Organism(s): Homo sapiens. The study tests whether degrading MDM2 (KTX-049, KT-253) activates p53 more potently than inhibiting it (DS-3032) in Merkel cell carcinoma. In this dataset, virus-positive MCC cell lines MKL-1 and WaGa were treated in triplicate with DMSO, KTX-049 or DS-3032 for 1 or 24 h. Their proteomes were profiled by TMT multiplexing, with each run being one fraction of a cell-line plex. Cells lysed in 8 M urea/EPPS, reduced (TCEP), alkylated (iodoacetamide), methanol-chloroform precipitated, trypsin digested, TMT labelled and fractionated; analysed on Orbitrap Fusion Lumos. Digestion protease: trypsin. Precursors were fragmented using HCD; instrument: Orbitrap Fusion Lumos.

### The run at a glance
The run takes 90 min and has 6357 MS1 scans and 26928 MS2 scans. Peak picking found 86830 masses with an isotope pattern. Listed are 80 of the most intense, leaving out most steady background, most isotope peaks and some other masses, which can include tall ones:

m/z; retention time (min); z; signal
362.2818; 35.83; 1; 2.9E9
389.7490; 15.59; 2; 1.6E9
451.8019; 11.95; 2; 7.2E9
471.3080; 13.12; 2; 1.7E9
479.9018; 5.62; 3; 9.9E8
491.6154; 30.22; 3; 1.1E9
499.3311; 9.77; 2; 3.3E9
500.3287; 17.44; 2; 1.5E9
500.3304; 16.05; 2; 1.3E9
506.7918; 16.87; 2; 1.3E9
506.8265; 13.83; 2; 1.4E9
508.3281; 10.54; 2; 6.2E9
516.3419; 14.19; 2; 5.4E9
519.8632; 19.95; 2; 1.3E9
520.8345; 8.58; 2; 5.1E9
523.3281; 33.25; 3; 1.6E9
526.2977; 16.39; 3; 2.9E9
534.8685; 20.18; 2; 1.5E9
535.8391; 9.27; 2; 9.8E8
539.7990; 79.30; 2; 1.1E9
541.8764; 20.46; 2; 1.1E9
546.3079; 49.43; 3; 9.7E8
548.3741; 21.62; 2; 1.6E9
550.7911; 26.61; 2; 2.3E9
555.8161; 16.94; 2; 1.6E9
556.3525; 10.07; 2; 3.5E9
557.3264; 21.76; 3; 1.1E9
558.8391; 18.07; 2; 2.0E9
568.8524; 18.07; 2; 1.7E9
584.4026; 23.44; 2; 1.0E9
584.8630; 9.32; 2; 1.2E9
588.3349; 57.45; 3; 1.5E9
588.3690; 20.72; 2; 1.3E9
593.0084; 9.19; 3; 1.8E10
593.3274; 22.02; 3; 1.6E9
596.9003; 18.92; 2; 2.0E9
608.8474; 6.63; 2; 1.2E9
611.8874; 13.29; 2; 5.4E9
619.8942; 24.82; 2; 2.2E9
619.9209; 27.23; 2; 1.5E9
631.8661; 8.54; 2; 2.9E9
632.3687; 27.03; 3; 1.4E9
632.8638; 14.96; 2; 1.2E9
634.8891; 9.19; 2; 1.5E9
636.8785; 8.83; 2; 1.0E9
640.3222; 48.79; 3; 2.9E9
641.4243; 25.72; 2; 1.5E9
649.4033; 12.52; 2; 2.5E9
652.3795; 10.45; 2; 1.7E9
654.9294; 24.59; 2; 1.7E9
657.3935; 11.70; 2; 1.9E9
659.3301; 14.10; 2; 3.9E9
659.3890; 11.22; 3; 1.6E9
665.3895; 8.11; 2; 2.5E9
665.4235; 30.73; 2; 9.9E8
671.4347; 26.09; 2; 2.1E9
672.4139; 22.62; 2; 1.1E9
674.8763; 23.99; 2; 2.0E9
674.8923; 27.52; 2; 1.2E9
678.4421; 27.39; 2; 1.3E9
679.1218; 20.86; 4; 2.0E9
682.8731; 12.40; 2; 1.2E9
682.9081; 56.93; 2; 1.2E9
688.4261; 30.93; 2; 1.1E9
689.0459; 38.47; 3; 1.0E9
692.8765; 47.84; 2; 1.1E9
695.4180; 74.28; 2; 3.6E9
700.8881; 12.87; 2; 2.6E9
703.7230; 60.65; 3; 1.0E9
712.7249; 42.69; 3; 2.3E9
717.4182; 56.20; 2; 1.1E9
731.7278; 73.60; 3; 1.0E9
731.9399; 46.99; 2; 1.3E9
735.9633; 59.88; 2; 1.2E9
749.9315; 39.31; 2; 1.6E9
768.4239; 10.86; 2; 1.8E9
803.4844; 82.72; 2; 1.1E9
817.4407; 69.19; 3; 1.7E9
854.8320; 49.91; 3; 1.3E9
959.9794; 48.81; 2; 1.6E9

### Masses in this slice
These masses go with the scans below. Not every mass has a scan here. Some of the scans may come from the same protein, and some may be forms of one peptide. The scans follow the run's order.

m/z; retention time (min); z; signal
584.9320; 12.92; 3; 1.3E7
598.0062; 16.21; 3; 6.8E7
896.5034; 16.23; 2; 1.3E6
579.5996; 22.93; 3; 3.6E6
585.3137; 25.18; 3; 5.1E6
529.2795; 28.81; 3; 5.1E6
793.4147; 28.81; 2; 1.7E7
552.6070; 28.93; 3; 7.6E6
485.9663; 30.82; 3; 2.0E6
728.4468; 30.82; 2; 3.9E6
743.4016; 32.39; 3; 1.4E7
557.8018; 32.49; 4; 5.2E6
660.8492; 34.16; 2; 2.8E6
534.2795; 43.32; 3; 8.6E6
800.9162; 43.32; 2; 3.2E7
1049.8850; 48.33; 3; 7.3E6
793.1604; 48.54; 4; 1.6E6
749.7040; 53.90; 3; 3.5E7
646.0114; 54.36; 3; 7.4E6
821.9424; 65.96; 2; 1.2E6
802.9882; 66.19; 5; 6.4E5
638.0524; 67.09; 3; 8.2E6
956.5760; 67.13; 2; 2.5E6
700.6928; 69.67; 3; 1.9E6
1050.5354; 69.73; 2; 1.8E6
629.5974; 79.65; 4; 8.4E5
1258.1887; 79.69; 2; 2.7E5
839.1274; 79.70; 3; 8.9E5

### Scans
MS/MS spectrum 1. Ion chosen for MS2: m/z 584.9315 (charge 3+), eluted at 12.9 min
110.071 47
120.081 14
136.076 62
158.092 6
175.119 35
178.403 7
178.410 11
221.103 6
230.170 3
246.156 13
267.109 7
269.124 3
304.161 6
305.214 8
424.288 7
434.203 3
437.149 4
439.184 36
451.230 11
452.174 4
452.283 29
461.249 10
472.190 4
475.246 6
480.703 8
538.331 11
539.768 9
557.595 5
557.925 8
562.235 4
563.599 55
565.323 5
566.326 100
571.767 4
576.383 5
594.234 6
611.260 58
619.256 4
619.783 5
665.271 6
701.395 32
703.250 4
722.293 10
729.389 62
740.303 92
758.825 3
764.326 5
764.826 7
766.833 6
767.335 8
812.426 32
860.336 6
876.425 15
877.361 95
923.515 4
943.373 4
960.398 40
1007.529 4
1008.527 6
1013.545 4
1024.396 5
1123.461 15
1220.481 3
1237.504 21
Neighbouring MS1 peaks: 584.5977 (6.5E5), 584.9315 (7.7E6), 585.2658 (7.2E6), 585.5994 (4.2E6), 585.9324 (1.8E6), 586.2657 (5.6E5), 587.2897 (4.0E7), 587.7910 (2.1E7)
Fragment annotation:
mz,ion
175.12,y1 +R
304.16,y2 +E
451.23,y3 +F
611.26,y4 +C[+57.0215]
740.30,y5 +E
877.36,y6 +H
439.18,y6++
1024.40,y7 +M[+15.9949]
594.23,y8++ +Y
452.28,b1 +[+304.2071]-F
566.33,b2 +N
729.39,b3 +Y
876.43,b4 +M[+15.9949]
571.77,b6++ +HE
158.09,y1-NH3
434.20,y3-NH3
722.29,y5-H2O
860.34,y6-NH3
960.40,y7-CH4SO
1123.46,y8-CH4SO
562.24,y8-CH4SO++
1237.50,y9-CH4SO
812.43,b4-CH4SO
424.29,a1
538.33,a2
701.40,a3
563.60,p-CH4SO+++
267.11,internal HE
437.15,internal EC[+57.0215]F
110.07,H immonium
120.08,F immonium
136.08,Y immonium
305.21,cleaved tag
Sequence: [+304.2071]-FNYM[+15.9949]HEC[+57.0215]FER
Probability: 0.99

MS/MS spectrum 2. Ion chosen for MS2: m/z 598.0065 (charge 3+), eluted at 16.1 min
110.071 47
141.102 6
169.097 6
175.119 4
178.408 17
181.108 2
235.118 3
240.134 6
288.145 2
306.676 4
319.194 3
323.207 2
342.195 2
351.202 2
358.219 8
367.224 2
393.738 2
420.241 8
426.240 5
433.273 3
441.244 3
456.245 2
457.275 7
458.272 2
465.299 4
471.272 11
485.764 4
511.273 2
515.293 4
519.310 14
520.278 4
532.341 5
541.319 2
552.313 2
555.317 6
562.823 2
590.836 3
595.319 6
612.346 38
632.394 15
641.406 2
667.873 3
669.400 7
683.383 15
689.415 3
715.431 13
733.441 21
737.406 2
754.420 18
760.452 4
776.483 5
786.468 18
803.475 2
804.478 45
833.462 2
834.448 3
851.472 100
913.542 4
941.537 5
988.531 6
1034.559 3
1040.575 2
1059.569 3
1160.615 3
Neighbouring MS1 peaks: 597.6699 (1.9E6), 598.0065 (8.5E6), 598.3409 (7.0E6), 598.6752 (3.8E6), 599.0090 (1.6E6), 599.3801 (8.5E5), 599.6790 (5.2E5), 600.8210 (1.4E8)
Fragment annotation:
mz,ion
175.12,y1 +R
458.27,y4 +PVS
515.29,y5 +G
612.35,y6 +P
306.68,y6++
683.38,y7 +A
342.20,y7++
754.42,y8 +A
851.47,y9 +P
426.24,y9++
988.53,y10 +H
1059.57,y11 +A
1160.62,y12 +T
420.24,b1 +[+304.2071]-D
519.31,b2 +V
632.39,b3 +L
733.44,b4 +T
804.48,b5 +A
941.54,b6 +H
471.27,b6++
555.32,b8++ +PA
590.84,b9++ +A
667.87,b11++ +PG
441.24,y4-NH3
595.32,y6-NH3
833.46,y9-H2O
834.45,y9-NH3
485.76,y10-H2O++
715.43,b4-H2O
786.47,b5-H2O
776.48,a5
913.54,a6
141.10,internal PA-CO
169.10,internal PA
235.12,internal HP
240.13,internal PAA
351.20,internal PGPV
110.07,H immonium
Sequence: [+304.2071]-DVLTAHPAAPGPVSR
Probability: 0.99

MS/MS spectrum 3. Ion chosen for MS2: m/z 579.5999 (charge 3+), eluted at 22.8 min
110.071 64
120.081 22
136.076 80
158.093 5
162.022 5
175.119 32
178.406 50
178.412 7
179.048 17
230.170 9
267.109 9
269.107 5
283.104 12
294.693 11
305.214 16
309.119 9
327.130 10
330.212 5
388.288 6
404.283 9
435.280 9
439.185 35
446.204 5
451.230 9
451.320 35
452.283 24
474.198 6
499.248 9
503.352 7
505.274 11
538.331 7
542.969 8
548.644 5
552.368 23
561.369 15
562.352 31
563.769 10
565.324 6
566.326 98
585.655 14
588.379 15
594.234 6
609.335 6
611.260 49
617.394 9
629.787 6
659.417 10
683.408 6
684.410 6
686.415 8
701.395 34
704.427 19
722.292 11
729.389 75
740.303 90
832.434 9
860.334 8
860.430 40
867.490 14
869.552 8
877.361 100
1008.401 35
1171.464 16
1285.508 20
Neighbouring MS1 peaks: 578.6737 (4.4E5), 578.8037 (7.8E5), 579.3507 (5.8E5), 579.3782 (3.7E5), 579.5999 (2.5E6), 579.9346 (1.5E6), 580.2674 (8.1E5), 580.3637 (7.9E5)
Compared with scan 1, this peptide measures about 15.99 Da lighter. The peaks in common include that scan's b2, b3, y1, y3, y4, y5, y6 and y6++. Moved by the same mass, divided by the ion's charge: scan 1's b4 to 860.43, b6++ to 563.77, y7 to 1008.40.
Fragment annotation:
mz,ion
175.12,y1 +R
451.23,y3 +FE
611.26,y4 +C[+57.0215]
740.30,y5 +E
877.36,y6 +H
439.19,y6++
1008.40,y7 +M
1171.46,y8 +Y
1285.51,y9 +N
452.28,b1 +[+304.2071]-F
566.33,b2 +N
729.39,b3 +Y
860.43,b4 +M
499.25,b5++ +H
563.77,b6++ +E
158.09,y1-NH3
594.23,y4-NH3
722.29,y5-H2O
860.33,y6-NH3
538.33,a2
701.40,a3
832.43,a4
267.11,internal HE
269.11,internal MH
110.07,H immonium
120.08,F immonium
136.08,Y immonium
305.21,cleaved tag
Sequence: [+304.2071]-FNYMHEC[+57.0215]FER
Probability: 0.99

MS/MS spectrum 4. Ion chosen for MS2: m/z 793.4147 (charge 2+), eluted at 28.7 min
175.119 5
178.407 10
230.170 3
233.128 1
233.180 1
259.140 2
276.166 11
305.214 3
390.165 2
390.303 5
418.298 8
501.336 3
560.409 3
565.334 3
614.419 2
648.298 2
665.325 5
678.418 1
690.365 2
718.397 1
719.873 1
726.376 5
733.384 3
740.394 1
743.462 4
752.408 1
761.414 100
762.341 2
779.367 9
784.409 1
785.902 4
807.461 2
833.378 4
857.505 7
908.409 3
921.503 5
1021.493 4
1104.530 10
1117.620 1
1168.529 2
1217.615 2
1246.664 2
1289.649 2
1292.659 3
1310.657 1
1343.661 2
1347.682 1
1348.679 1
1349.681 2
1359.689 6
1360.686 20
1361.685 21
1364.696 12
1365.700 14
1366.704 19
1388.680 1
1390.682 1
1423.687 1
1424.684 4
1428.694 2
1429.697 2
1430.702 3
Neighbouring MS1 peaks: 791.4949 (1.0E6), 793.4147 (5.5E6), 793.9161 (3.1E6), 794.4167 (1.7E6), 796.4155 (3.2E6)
Fragment annotation:
mz,ion
175.12,y1 +R
276.17,y2 +T
665.33,y5 +PYE
779.37,y6 +N
908.41,y7 +E
1021.49,y8 +I
1168.53,y9 +M[+15.9949]
418.30,b1 +[+304.2071]-L
565.33,b2 +M[+15.9949]
678.42,b3 +I
807.46,b4 +E
921.50,b5 +N
1310.66,b8 +PYE
259.14,y2-NH3
648.30,y5-NH3
762.34,y6-NH3
1104.53,y9-CH4SO
501.34,b2-CH4SO
614.42,b3-CH4SO
743.46,b4-CH4SO
857.51,b5-CH4SO
1117.62,b7-CH4SO
1246.66,b8-CH4SO
1292.66,b8-H2O
390.30,a1
761.41,p-CH4SO++
784.41,p-H2O++
390.17,internal PYE
305.21,cleaved tag
Sequence: [+304.2071]-LM[+15.9949]IENPYETR
Probability: 0.99

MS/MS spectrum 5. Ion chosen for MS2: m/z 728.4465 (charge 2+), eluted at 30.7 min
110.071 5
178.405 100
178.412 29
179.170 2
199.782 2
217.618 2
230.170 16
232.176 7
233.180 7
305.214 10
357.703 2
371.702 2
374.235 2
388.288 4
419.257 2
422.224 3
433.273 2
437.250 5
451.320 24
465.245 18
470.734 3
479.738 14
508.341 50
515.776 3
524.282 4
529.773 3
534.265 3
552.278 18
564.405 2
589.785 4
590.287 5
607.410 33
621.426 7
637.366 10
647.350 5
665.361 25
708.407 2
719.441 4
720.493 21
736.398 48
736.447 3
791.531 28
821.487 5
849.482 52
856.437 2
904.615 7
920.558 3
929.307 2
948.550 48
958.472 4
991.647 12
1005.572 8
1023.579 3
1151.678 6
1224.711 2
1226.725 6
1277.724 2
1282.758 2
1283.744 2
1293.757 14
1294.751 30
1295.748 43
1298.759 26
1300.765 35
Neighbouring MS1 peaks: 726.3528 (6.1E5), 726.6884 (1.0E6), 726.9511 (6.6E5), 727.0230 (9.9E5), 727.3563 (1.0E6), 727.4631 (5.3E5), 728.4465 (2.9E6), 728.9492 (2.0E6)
Fragment annotation:
mz,ion
451.32,y1 +K[+304.2071]
508.34,y2 +G
607.41,y3 +V
720.49,y4 +L
791.53,y5 +A
904.62,y6 +I
991.65,y7 +S
465.25,b1 +[+304.2071]-C[+57.0215]
552.28,b2 +S
665.36,b3 +I
736.40,b4 +A
849.48,b5 +L
948.55,b6 +V
1005.57,b7 +G
534.27,b2-H2O
647.35,b3-H2O
437.25,a1
524.28,a2
637.37,a3
708.41,a4
821.49,a5
920.56,a6
719.44,p-H2O++
305.21,cleaved tag
Sequence: [+304.2071]-C[+57.0215]SIALVGK[+304.2071]
Probability: 0.99

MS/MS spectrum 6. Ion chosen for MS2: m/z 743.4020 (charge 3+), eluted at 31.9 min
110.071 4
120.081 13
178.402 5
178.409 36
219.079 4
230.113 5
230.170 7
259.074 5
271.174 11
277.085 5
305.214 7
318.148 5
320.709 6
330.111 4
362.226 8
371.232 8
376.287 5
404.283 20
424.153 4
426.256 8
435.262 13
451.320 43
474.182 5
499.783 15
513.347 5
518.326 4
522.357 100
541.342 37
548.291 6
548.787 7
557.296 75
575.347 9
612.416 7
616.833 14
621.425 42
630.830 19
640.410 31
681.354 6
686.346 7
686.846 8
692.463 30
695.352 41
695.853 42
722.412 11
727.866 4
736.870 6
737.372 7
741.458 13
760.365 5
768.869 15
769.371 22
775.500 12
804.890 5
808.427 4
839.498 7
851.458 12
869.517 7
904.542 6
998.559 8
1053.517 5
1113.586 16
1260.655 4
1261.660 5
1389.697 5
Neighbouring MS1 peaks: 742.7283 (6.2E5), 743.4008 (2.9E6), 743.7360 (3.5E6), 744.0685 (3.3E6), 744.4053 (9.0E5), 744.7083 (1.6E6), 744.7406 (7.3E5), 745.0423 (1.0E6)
Fragment annotation:
mz,ion
451.32,y1 +K[+304.2071]
522.36,y2 +A
621.43,y3 +V
692.46,y4 +A
839.50,y5 +M[+15.9949]
404.28,b1 +[+304.2071]-V
541.34,b2 +H
271.17,b2++
640.41,b3 +V
320.71,b3++
741.46,b4 +T
371.23,b4++
869.52,b5 +Q
435.26,b5++
998.56,b6 +E
499.78,b6++
1113.59,b7 +D
557.30,b7++
1260.66,b8 +F
630.83,b8++
1389.70,b9 +E
695.35,b9++
768.87,b10++ +M[+15.9949]
775.50,y5-CH4SO
904.54,y6-CH4SO
362.23,b4-H2O++
426.26,b5-H2O++
548.29,b7-H2O++
548.79,b7-NH3++
686.35,b9-H2O++
376.29,a1
513.35,a2
612.42,a3
219.08,internal M[+15.9949]A
230.11,internal TQ
259.07,internal EM[+15.9949]-H2O
277.09,internal EM[+15.9949]
318.15,internal M[+15.9949]AV
424.15,internal FEM[+15.9949]
474.18,internal TQED
110.07,H immonium
120.08,F immonium
305.21,cleaved tag
686.85,b9-H2O++ iso1
695.85,b9++ iso1
769.37,b10++ iso1
1261.66,b8 iso1
Sequence: [+304.2071]-VHVTQEDFEM[+15.9949]AVAK[+304.2071]
Probability: 0.99

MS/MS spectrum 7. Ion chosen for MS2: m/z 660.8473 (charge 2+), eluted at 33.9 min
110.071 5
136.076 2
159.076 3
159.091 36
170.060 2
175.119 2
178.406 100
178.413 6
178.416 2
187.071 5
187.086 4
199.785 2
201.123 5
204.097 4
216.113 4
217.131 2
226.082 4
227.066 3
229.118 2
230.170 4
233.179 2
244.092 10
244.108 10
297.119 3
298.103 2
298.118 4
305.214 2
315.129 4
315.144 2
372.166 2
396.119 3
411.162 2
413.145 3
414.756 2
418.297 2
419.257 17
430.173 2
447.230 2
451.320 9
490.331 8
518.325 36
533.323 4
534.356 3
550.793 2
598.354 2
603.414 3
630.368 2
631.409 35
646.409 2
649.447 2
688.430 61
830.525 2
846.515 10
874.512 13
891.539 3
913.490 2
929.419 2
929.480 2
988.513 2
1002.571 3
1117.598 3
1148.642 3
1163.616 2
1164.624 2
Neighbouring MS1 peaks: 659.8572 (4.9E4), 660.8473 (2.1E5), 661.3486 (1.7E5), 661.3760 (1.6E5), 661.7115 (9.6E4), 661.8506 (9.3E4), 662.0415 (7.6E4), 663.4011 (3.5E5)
Fragment annotation:
mz,ion
204.10,y2 +AN
419.26,b1 +[+304.2071]-N
518.33,b2 +V
631.41,b3 +L
688.43,b4 +G
874.51,b5 +W
1002.57,b6 +Q
1117.60,b7 +D
187.07,y2-NH3
490.33,a2
603.41,a3
846.52,a5
216.11,internal GW-CO
244.09,internal QD
244.11,internal GW
315.13,internal QDA
315.14,internal WQ
372.17,internal GWQ
430.17,internal WQD
159.09,W immonium
305.21,cleaved tag
Sequence: [+304.2071]-NVLGWQDAN
Probability: 0.99

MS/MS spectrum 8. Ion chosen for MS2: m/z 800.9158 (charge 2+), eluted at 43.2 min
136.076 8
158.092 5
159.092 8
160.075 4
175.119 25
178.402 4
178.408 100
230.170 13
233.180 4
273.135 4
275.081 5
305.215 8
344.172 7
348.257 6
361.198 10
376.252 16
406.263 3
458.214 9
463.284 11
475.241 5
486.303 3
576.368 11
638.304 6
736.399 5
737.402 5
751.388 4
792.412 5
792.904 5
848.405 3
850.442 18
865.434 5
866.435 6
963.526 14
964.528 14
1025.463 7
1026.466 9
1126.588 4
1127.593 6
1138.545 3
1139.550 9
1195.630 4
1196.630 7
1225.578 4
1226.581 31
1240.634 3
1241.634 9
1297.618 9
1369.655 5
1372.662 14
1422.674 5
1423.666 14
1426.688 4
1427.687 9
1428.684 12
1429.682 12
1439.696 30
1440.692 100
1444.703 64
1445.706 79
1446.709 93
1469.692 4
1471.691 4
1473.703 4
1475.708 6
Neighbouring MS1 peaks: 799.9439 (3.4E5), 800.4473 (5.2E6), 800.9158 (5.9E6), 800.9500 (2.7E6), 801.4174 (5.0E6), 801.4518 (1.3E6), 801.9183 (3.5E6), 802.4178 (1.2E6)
Fragment annotation:
mz,ion
175.12,y1 +R
361.20,y2 +W
475.24,y3 +N
638.30,y4 +Y
751.39,y5 +L
865.43,y6 +N
1025.46,y7 +C[+57.0215]
1138.55,y8 +L
1225.58,y9 +S
376.25,b1 +[+304.2071]-A
463.28,b2 +S
576.37,b3 +L
736.40,b4 +C[+57.0215]
850.44,b5 +N
963.53,b6 +L
1126.59,b7 +Y
1240.63,b8 +N
158.09,y1-NH3
344.17,y2-NH3
458.21,y3-NH3
848.41,y6-NH3
348.26,a1
136.08,Y immonium
159.09,W immonium
305.22,cleaved tag
964.53,b6 iso1
Sequence: [+304.2071]-ASLC[+57.0215]NLYNWR
Probability: 0.99

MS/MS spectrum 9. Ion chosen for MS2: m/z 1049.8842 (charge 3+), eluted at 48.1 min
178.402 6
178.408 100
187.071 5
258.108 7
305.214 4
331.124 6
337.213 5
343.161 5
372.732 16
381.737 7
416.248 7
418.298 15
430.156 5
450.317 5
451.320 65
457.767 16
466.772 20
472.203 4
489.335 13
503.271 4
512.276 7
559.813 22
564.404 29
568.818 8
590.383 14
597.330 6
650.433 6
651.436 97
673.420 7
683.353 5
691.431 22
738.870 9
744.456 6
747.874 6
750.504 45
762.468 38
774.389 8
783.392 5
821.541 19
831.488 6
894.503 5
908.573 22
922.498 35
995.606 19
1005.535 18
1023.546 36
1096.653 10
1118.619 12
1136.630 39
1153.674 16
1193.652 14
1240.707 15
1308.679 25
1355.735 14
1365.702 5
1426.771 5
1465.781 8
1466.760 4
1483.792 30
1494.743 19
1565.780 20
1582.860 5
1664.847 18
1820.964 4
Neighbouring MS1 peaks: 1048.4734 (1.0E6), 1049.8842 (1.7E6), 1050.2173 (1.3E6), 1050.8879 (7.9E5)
Fragment annotation:
mz,ion
451.32,y1 +K[+304.2071]
564.40,y2 +L
651.44,y3 +S
750.50,y4 +V
821.54,y5 +A
908.57,y6 +S
995.61,y7 +S
1096.65,y8 +T
1153.67,y9 +G
1240.71,y10 +S
1355.74,y11 +D
1426.77,y12 +A
1483.79,y13 +G
1582.86,y14 +V
418.30,b1 +[+304.2071]-L
489.34,b2 +A
590.38,b3 +T
691.43,b4 +T
762.47,b5 +A
922.50,b6 +C[+57.0215]
1023.55,b7 +T
1136.63,b8 +L
1193.65,b9 +G
1308.68,b10 +D
1365.70,b11 +G
1494.74,b12 +E
1565.78,b13 +A
1664.85,b14 +V
1465.78,y13-H2O
1466.76,y13-NH3
673.42,b4-H2O
744.46,b5-H2O
1005.54,b7-H2O
1118.62,b8-H2O
894.50,a6
187.07,internal GE
258.11,internal GEA
331.12,internal GADS
343.16,internal LGDG
305.21,cleaved tag
Sequence: [+304.2071]-LATTAC[+57.0215]TLGDGEAVGADSGTSSAVSLK[+304.2071]
Probability: 0.99

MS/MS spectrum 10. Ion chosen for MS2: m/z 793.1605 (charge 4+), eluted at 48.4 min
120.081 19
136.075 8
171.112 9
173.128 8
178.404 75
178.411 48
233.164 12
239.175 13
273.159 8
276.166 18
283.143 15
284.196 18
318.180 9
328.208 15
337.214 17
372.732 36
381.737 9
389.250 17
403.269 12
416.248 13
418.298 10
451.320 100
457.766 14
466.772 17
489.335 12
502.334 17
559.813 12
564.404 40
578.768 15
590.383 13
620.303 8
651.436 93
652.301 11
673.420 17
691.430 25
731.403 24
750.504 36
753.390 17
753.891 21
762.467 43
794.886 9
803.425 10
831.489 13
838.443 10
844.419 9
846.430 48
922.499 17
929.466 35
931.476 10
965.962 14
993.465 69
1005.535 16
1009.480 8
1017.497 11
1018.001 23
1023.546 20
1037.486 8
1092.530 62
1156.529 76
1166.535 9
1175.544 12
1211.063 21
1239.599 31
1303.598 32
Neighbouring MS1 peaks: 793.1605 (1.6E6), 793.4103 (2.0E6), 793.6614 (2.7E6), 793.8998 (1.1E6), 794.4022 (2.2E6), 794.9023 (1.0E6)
Fragment annotation: -
Sequence: none found

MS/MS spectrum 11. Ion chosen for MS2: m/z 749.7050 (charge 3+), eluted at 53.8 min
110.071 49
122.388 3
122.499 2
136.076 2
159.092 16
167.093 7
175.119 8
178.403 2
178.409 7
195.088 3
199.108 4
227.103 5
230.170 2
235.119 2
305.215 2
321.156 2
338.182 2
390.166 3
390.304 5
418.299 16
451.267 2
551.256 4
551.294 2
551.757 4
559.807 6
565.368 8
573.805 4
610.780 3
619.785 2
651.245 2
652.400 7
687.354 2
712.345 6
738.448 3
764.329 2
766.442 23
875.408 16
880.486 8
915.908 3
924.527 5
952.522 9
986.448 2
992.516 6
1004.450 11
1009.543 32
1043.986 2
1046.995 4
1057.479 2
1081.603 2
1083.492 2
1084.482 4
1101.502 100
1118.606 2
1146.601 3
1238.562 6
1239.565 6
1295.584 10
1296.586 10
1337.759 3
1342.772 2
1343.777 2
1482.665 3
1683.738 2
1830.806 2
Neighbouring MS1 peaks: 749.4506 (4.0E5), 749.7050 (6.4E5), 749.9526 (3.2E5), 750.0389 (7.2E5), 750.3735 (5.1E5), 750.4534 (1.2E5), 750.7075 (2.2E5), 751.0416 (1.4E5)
Fragment annotation:
mz,ion
175.12,y1 +R
338.18,y2 +Y
451.27,y3 +L
712.35,y5 +TC[+57.0215]
875.41,y6 +Y
1004.45,y7 +E
1101.50,y8 +P
551.26,y8++
1238.56,y9 +H
619.79,y9++
1295.58,y10 +G
418.30,b1 +[+304.2071]-I
565.37,b2 +F
652.40,b3 +S
766.44,b4 +N
952.52,b5 +W
1009.54,b6 +G
1146.60,b7 +H
573.81,b7++
321.16,y2-NH3
986.45,y7-H2O
1083.49,y8-H2O
1084.48,y8-NH3
610.78,y9-H2O++
992.52,b6-NH3
390.30,a1
738.45,a4
924.53,a5
1118.61,a7
167.09,internal GH-CO
195.09,internal GH
199.11,internal PE-CO
227.10,internal PE
235.12,internal HP
390.17,internal PEY
651.25,internal PEYTC[+57.0215]
764.33,internal PEYTC[+57.0215]L
110.07,H immonium
136.08,Y immonium
159.09,W immonium
305.22,cleaved tag
551.76,y8++ iso1
1239.57,y9 iso1
1296.59,y10 iso1
Sequence: [+304.2071]-IFSNWGHPEYTC[+57.0215]LYR
Probability: 0.99

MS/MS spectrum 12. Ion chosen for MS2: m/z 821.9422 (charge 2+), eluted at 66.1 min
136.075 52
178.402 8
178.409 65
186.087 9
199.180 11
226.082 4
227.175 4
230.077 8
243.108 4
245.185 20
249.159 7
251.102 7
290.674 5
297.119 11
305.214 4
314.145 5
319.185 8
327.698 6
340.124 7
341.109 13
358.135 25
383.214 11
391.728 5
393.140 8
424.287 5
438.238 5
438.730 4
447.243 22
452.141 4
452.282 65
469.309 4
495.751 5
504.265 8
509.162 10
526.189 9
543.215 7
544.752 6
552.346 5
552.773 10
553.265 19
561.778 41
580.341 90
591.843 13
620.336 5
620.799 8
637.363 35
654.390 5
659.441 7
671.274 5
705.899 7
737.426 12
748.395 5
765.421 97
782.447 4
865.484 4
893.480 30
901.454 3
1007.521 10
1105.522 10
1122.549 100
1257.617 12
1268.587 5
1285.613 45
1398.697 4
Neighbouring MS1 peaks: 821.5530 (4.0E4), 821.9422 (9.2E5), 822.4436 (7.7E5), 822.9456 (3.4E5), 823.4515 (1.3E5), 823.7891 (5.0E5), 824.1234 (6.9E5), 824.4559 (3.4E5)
Fragment annotation:
mz,ion
245.19,y2 +LL
452.28,b1 +[+304.2071]-F
580.34,b2 +Q
637.36,b3 +G
765.42,b4 +Q
893.48,b5 +Q
1007.52,b6 +N
1122.55,b7 +D
1285.61,b8 +Y
1398.70,b9 +I
227.18,y2-H2O
620.34,b3-NH3
748.40,b4-NH3
1105.52,b7-NH3
1268.59,b8-NH3
424.29,a1
552.35,a2
737.43,a4
865.48,a5
1257.62,a8
186.09,internal QG
230.08,internal ND
243.11,internal QN
314.15,internal QGQ
358.14,internal QND
393.14,internal NDY
136.08,Y immonium
305.21,cleaved tag
Sequence: [+304.2071]-FQGQQNDYILL
Probability: 0.99

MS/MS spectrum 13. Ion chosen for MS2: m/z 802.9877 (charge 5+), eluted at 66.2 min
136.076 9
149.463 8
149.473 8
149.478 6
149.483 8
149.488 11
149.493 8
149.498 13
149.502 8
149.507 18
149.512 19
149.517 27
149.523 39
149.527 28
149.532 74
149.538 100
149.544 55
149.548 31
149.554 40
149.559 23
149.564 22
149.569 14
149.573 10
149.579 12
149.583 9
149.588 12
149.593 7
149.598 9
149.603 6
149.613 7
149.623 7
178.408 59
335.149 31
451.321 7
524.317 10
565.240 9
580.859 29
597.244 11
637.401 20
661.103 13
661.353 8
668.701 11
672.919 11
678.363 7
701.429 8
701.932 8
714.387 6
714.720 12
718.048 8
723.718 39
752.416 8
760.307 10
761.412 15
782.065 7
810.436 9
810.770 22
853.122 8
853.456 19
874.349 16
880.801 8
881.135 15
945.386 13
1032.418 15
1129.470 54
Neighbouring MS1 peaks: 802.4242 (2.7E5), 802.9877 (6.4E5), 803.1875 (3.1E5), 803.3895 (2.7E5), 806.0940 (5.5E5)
Fragment annotation:
mz,ion
335.15,y2 +C[+57.0215]R
597.24,y4 +FD
760.31,y5 +Y
874.35,y6 +N
945.39,y7 +A
1032.42,y8 +S
1129.47,y9 +P
565.24,y9++
524.32,b7++
580.86,b8++ +L
637.40,b9++ +I
672.92,b10++ +A
701.43,b11++ +G
136.08,Y immonium
701.93,b11++ iso1
Sequence: [+304.2071]-RPYGVGLLIAGYDDM[+15.9949]GPHIFQTC[+57.0215]PSANYFDC[+57.0215]R
Probability: 0.90

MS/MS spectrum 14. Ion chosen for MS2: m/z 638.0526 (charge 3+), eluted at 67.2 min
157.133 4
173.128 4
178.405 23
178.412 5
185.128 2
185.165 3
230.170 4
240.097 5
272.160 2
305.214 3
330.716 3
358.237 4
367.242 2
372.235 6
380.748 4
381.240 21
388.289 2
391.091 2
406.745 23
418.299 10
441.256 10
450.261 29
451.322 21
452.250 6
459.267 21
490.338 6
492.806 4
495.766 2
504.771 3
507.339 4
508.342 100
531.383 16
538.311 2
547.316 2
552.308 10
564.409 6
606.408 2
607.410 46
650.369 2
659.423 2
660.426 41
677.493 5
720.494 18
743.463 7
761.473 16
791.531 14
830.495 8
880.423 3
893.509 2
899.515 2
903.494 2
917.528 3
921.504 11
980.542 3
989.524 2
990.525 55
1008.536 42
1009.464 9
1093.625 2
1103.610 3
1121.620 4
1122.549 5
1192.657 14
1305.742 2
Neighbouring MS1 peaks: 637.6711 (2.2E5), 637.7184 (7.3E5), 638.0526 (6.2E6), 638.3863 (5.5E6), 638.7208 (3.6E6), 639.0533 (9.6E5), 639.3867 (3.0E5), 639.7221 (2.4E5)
Compared with scan 5, the neutral mass is about 456.26 Da heavier. Shared peaks include that scan's y1, y2, y3, y4 and y5. Shifted by that mass: scan 5's b1 to 921.50 (b5 here), b2 to 1008.54 (b6 here), b3 to 1121.62 (b7 here), b4 to 1192.66 (b8 here), b5 to 1305.74 (b9 here).
Fragment annotation:
mz,ion
451.32,y1 +K[+304.2071]
508.34,y2 +G
607.41,y3 +V
720.49,y4 +L
791.53,y5 +A
418.30,b1 +[+304.2071]-L
531.38,b2 +L
660.43,b3 +E
761.47,b4 +T
921.50,b5 +C[+57.0215]
1008.54,b6 +S
1121.62,b7 +I
1192.66,b8 +A
1305.74,b9 +L
743.46,b4-H2O
903.49,b5-H2O
990.53,b6-H2O
1103.61,b7-H2O
893.51,a5
980.54,a6
1093.63,a7
157.13,internal IA-CO
185.13,internal IA
272.16,internal SIA
305.21,cleaved tag
Sequence: [+304.2071]-LLETC[+57.0215]SIALVGK[+304.2071]
Probability: 0.99

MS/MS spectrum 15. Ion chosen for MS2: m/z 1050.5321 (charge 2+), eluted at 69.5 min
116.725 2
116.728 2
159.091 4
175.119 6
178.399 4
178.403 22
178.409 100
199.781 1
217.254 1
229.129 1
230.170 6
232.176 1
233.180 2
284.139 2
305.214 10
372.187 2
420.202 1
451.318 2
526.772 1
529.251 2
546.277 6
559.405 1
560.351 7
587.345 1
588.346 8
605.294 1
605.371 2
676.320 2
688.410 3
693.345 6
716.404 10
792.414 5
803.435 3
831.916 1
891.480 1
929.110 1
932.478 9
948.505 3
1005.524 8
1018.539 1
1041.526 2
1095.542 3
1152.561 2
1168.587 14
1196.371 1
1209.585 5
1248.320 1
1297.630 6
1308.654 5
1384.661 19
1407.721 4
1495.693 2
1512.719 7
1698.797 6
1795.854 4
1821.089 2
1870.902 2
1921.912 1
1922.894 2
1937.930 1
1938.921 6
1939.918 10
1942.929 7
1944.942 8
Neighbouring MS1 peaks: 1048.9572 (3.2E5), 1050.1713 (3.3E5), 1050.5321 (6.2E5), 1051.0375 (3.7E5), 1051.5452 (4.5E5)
Fragment annotation:
mz,ion
175.12,y1 +R
546.28,y5
693.35,y6 +F
792.41,y7 +V
891.48,y8 +V
948.51,y9 +G
1005.52,y10 +G
1168.59,y11 +Y
1297.63,y12 +E
1384.66,y13 +S
1512.72,y14 +Q
1698.80,y15 +W
588.35,b2 +[+304.2071]-PW
716.40,b3 +Q
803.44,b4 +S
932.48,b5 +E
1095.54,b6 +Y
1152.56,b7 +G
1209.59,b8 +G
1308.65,b9 +V
1407.72,b10 +V
229.13,y2-NH3
529.25,y5-NH3
676.32,y6-NH3
1495.69,y14-NH3
560.35,a2
688.41,a3
1041.53,p-H2O++
159.09,W immonium
305.21,cleaved tag
Sequence: [+304.2071]-PWQSEYGGVVFGGWAR
Probability: 0.99

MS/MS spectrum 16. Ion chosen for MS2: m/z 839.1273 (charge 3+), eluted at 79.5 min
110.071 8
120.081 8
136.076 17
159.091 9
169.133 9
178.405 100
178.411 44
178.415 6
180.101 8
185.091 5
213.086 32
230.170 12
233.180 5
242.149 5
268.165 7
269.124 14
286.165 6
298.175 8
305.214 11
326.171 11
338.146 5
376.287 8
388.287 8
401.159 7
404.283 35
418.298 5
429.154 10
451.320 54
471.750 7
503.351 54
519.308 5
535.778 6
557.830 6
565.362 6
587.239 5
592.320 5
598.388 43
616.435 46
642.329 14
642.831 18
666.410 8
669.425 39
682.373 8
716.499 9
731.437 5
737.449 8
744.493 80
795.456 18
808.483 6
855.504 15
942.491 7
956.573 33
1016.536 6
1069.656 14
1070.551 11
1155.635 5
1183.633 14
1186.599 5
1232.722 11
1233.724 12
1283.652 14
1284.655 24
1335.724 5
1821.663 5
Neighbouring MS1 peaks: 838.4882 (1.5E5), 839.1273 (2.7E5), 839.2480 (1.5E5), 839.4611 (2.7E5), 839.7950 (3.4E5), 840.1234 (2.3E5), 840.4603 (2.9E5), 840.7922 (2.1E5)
Fragment annotation:
mz,ion
451.32,y1 +K[+304.2071]
598.39,y2 +F
669.43,y3 +A
855.50,y4 +W
1186.60,y7 +GNC[+57.0215]
1283.65,y8 +P
642.33,y8++
404.28,b1 +[+304.2071]-V
503.35,b2 +V
616.44,b3 +I
744.49,b4 +Q
956.57,b6 +PD
1069.66,b7 +I
1232.72,b8 +Y
376.29,a1
716.50,a4
185.09,internal PD-CO
213.09,internal PD
242.15,internal IQ
269.12,internal PGN
326.17,internal PDI
429.15,internal PGNC[+57.0215]
120.08,F immonium
136.08,Y immonium
159.09,W immonium
305.21,cleaved tag
642.83,y8++ iso1
1233.72,b8 iso1
Sequence: [+304.2071]-VVIQPDIYPGNC[+57.0215]WAFK[+304.2071]
Probability: 0.99
Another precursor seems to contribute: [+304.2071]-VDYLM[+15.9949]QLPVAMEAATNK[+304.2071], charge 3, m/z 840.12; its peaks: b2 519.31, y2 565.36, y3 666.41, b3 682.37, y4 737.45, b4 795.46, y5 808.48, b5 942.49, b6 1070.55, b7 1183.63, y10 1335.72

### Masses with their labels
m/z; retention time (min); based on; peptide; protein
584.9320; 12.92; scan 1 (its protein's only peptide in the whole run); [+304.2071]-FNYM[+15.9949]HEC[+57.0215]FER; SNX27 (rests on one peptide)
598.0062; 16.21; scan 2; [+304.2071]-DVLTAHPAAPGPVSR; SUN1
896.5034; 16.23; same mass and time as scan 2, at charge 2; [+304.2071]-DVLTAHPAAPGPVSR; SUN1
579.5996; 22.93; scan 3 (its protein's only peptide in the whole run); [+304.2071]-FNYMHEC[+57.0215]FER; SNX27 (rests on one peptide)
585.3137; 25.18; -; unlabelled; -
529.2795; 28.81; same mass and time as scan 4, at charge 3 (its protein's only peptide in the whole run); [+304.2071]-LM[+15.9949]IENPYETR; UNC119B (rests on one peptide)
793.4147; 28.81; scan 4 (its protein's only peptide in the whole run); [+304.2071]-LM[+15.9949]IENPYETR; UNC119B (rests on one peptide)
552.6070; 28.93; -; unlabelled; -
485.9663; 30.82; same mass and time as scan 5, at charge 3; [+304.2071]-C[+57.0215]SIALVGK[+304.2071]; CTPS1 (or a close relative)
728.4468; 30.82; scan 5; [+304.2071]-C[+57.0215]SIALVGK[+304.2071]; CTPS1 (or a close relative)
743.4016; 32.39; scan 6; [+304.2071]-VHVTQEDFEM[+15.9949]AVAK[+304.2071]; PSMC5
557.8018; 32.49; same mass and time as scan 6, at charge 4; [+304.2071]-VHVTQEDFEM[+15.9949]AVAK[+304.2071]; PSMC5
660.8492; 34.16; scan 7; [+304.2071]-NVLGWQDAN; CTPS1
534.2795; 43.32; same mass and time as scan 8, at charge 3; [+304.2071]-ASLC[+57.0215]NLYNWR; AQR
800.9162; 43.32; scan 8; [+304.2071]-ASLC[+57.0215]NLYNWR; AQR
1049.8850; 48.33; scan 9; [+304.2071]-LATTAC[+57.0215]TLGDGEAVGADSGTSSAVSLK[+304.2071]; SUN1
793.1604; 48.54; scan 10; unlabelled; -
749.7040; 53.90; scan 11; [+304.2071]-IFSNWGHPEYTC[+57.0215]LYR; SUN1
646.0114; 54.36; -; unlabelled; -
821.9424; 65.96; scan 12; [+304.2071]-FQGQQNDYILL; AQR
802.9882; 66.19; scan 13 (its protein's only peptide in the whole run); [+304.2071]-RPYGVGLLIAGYDDM[+15.9949]GPHIFQTC[+57.0215]PSANYFDC[+57.0215]R; PSMA1 (rests on one peptide)
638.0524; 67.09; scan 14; [+304.2071]-LLETC[+57.0215]SIALVGK[+304.2071]; CTPS1
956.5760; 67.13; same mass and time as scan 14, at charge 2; [+304.2071]-LLETC[+57.0215]SIALVGK[+304.2071]; CTPS1
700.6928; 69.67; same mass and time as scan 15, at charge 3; [+304.2071]-PWQSEYGGVVFGGWAR; AQR
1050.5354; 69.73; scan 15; [+304.2071]-PWQSEYGGVVFGGWAR; AQR
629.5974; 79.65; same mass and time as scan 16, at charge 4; [+304.2071]-VVIQPDIYPGNC[+57.0215]WAFK[+304.2071]; SUN1
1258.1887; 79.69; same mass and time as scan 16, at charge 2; [+304.2071]-VVIQPDIYPGNC[+57.0215]WAFK[+304.2071]; SUN1
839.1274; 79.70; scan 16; [+304.2071]-VVIQPDIYPGNC[+57.0215]WAFK[+304.2071]; SUN1

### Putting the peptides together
- Scans 2, 9, 11 and 16: 4 peptides of SUN domain-containing protein 1 (SUN1, O94901). These scans cover residues 58-84, 196-210, 657-672 and 762-776 of its 785 residues.
- Scans 5, 7 and 14: 3 peptides of CTP synthase 1 (CTPS1, P17812). These scans cover residues 295-306 and 412-420 of its 591 residues. 1 of the peptides could also come from a close relative.
- Scans 8, 12 and 15: 3 peptides of RNA helicase aquarius (AQR, O60306). These scans cover residues 494-509, 1141-1150 and 1263-1273 of its 1485 residues.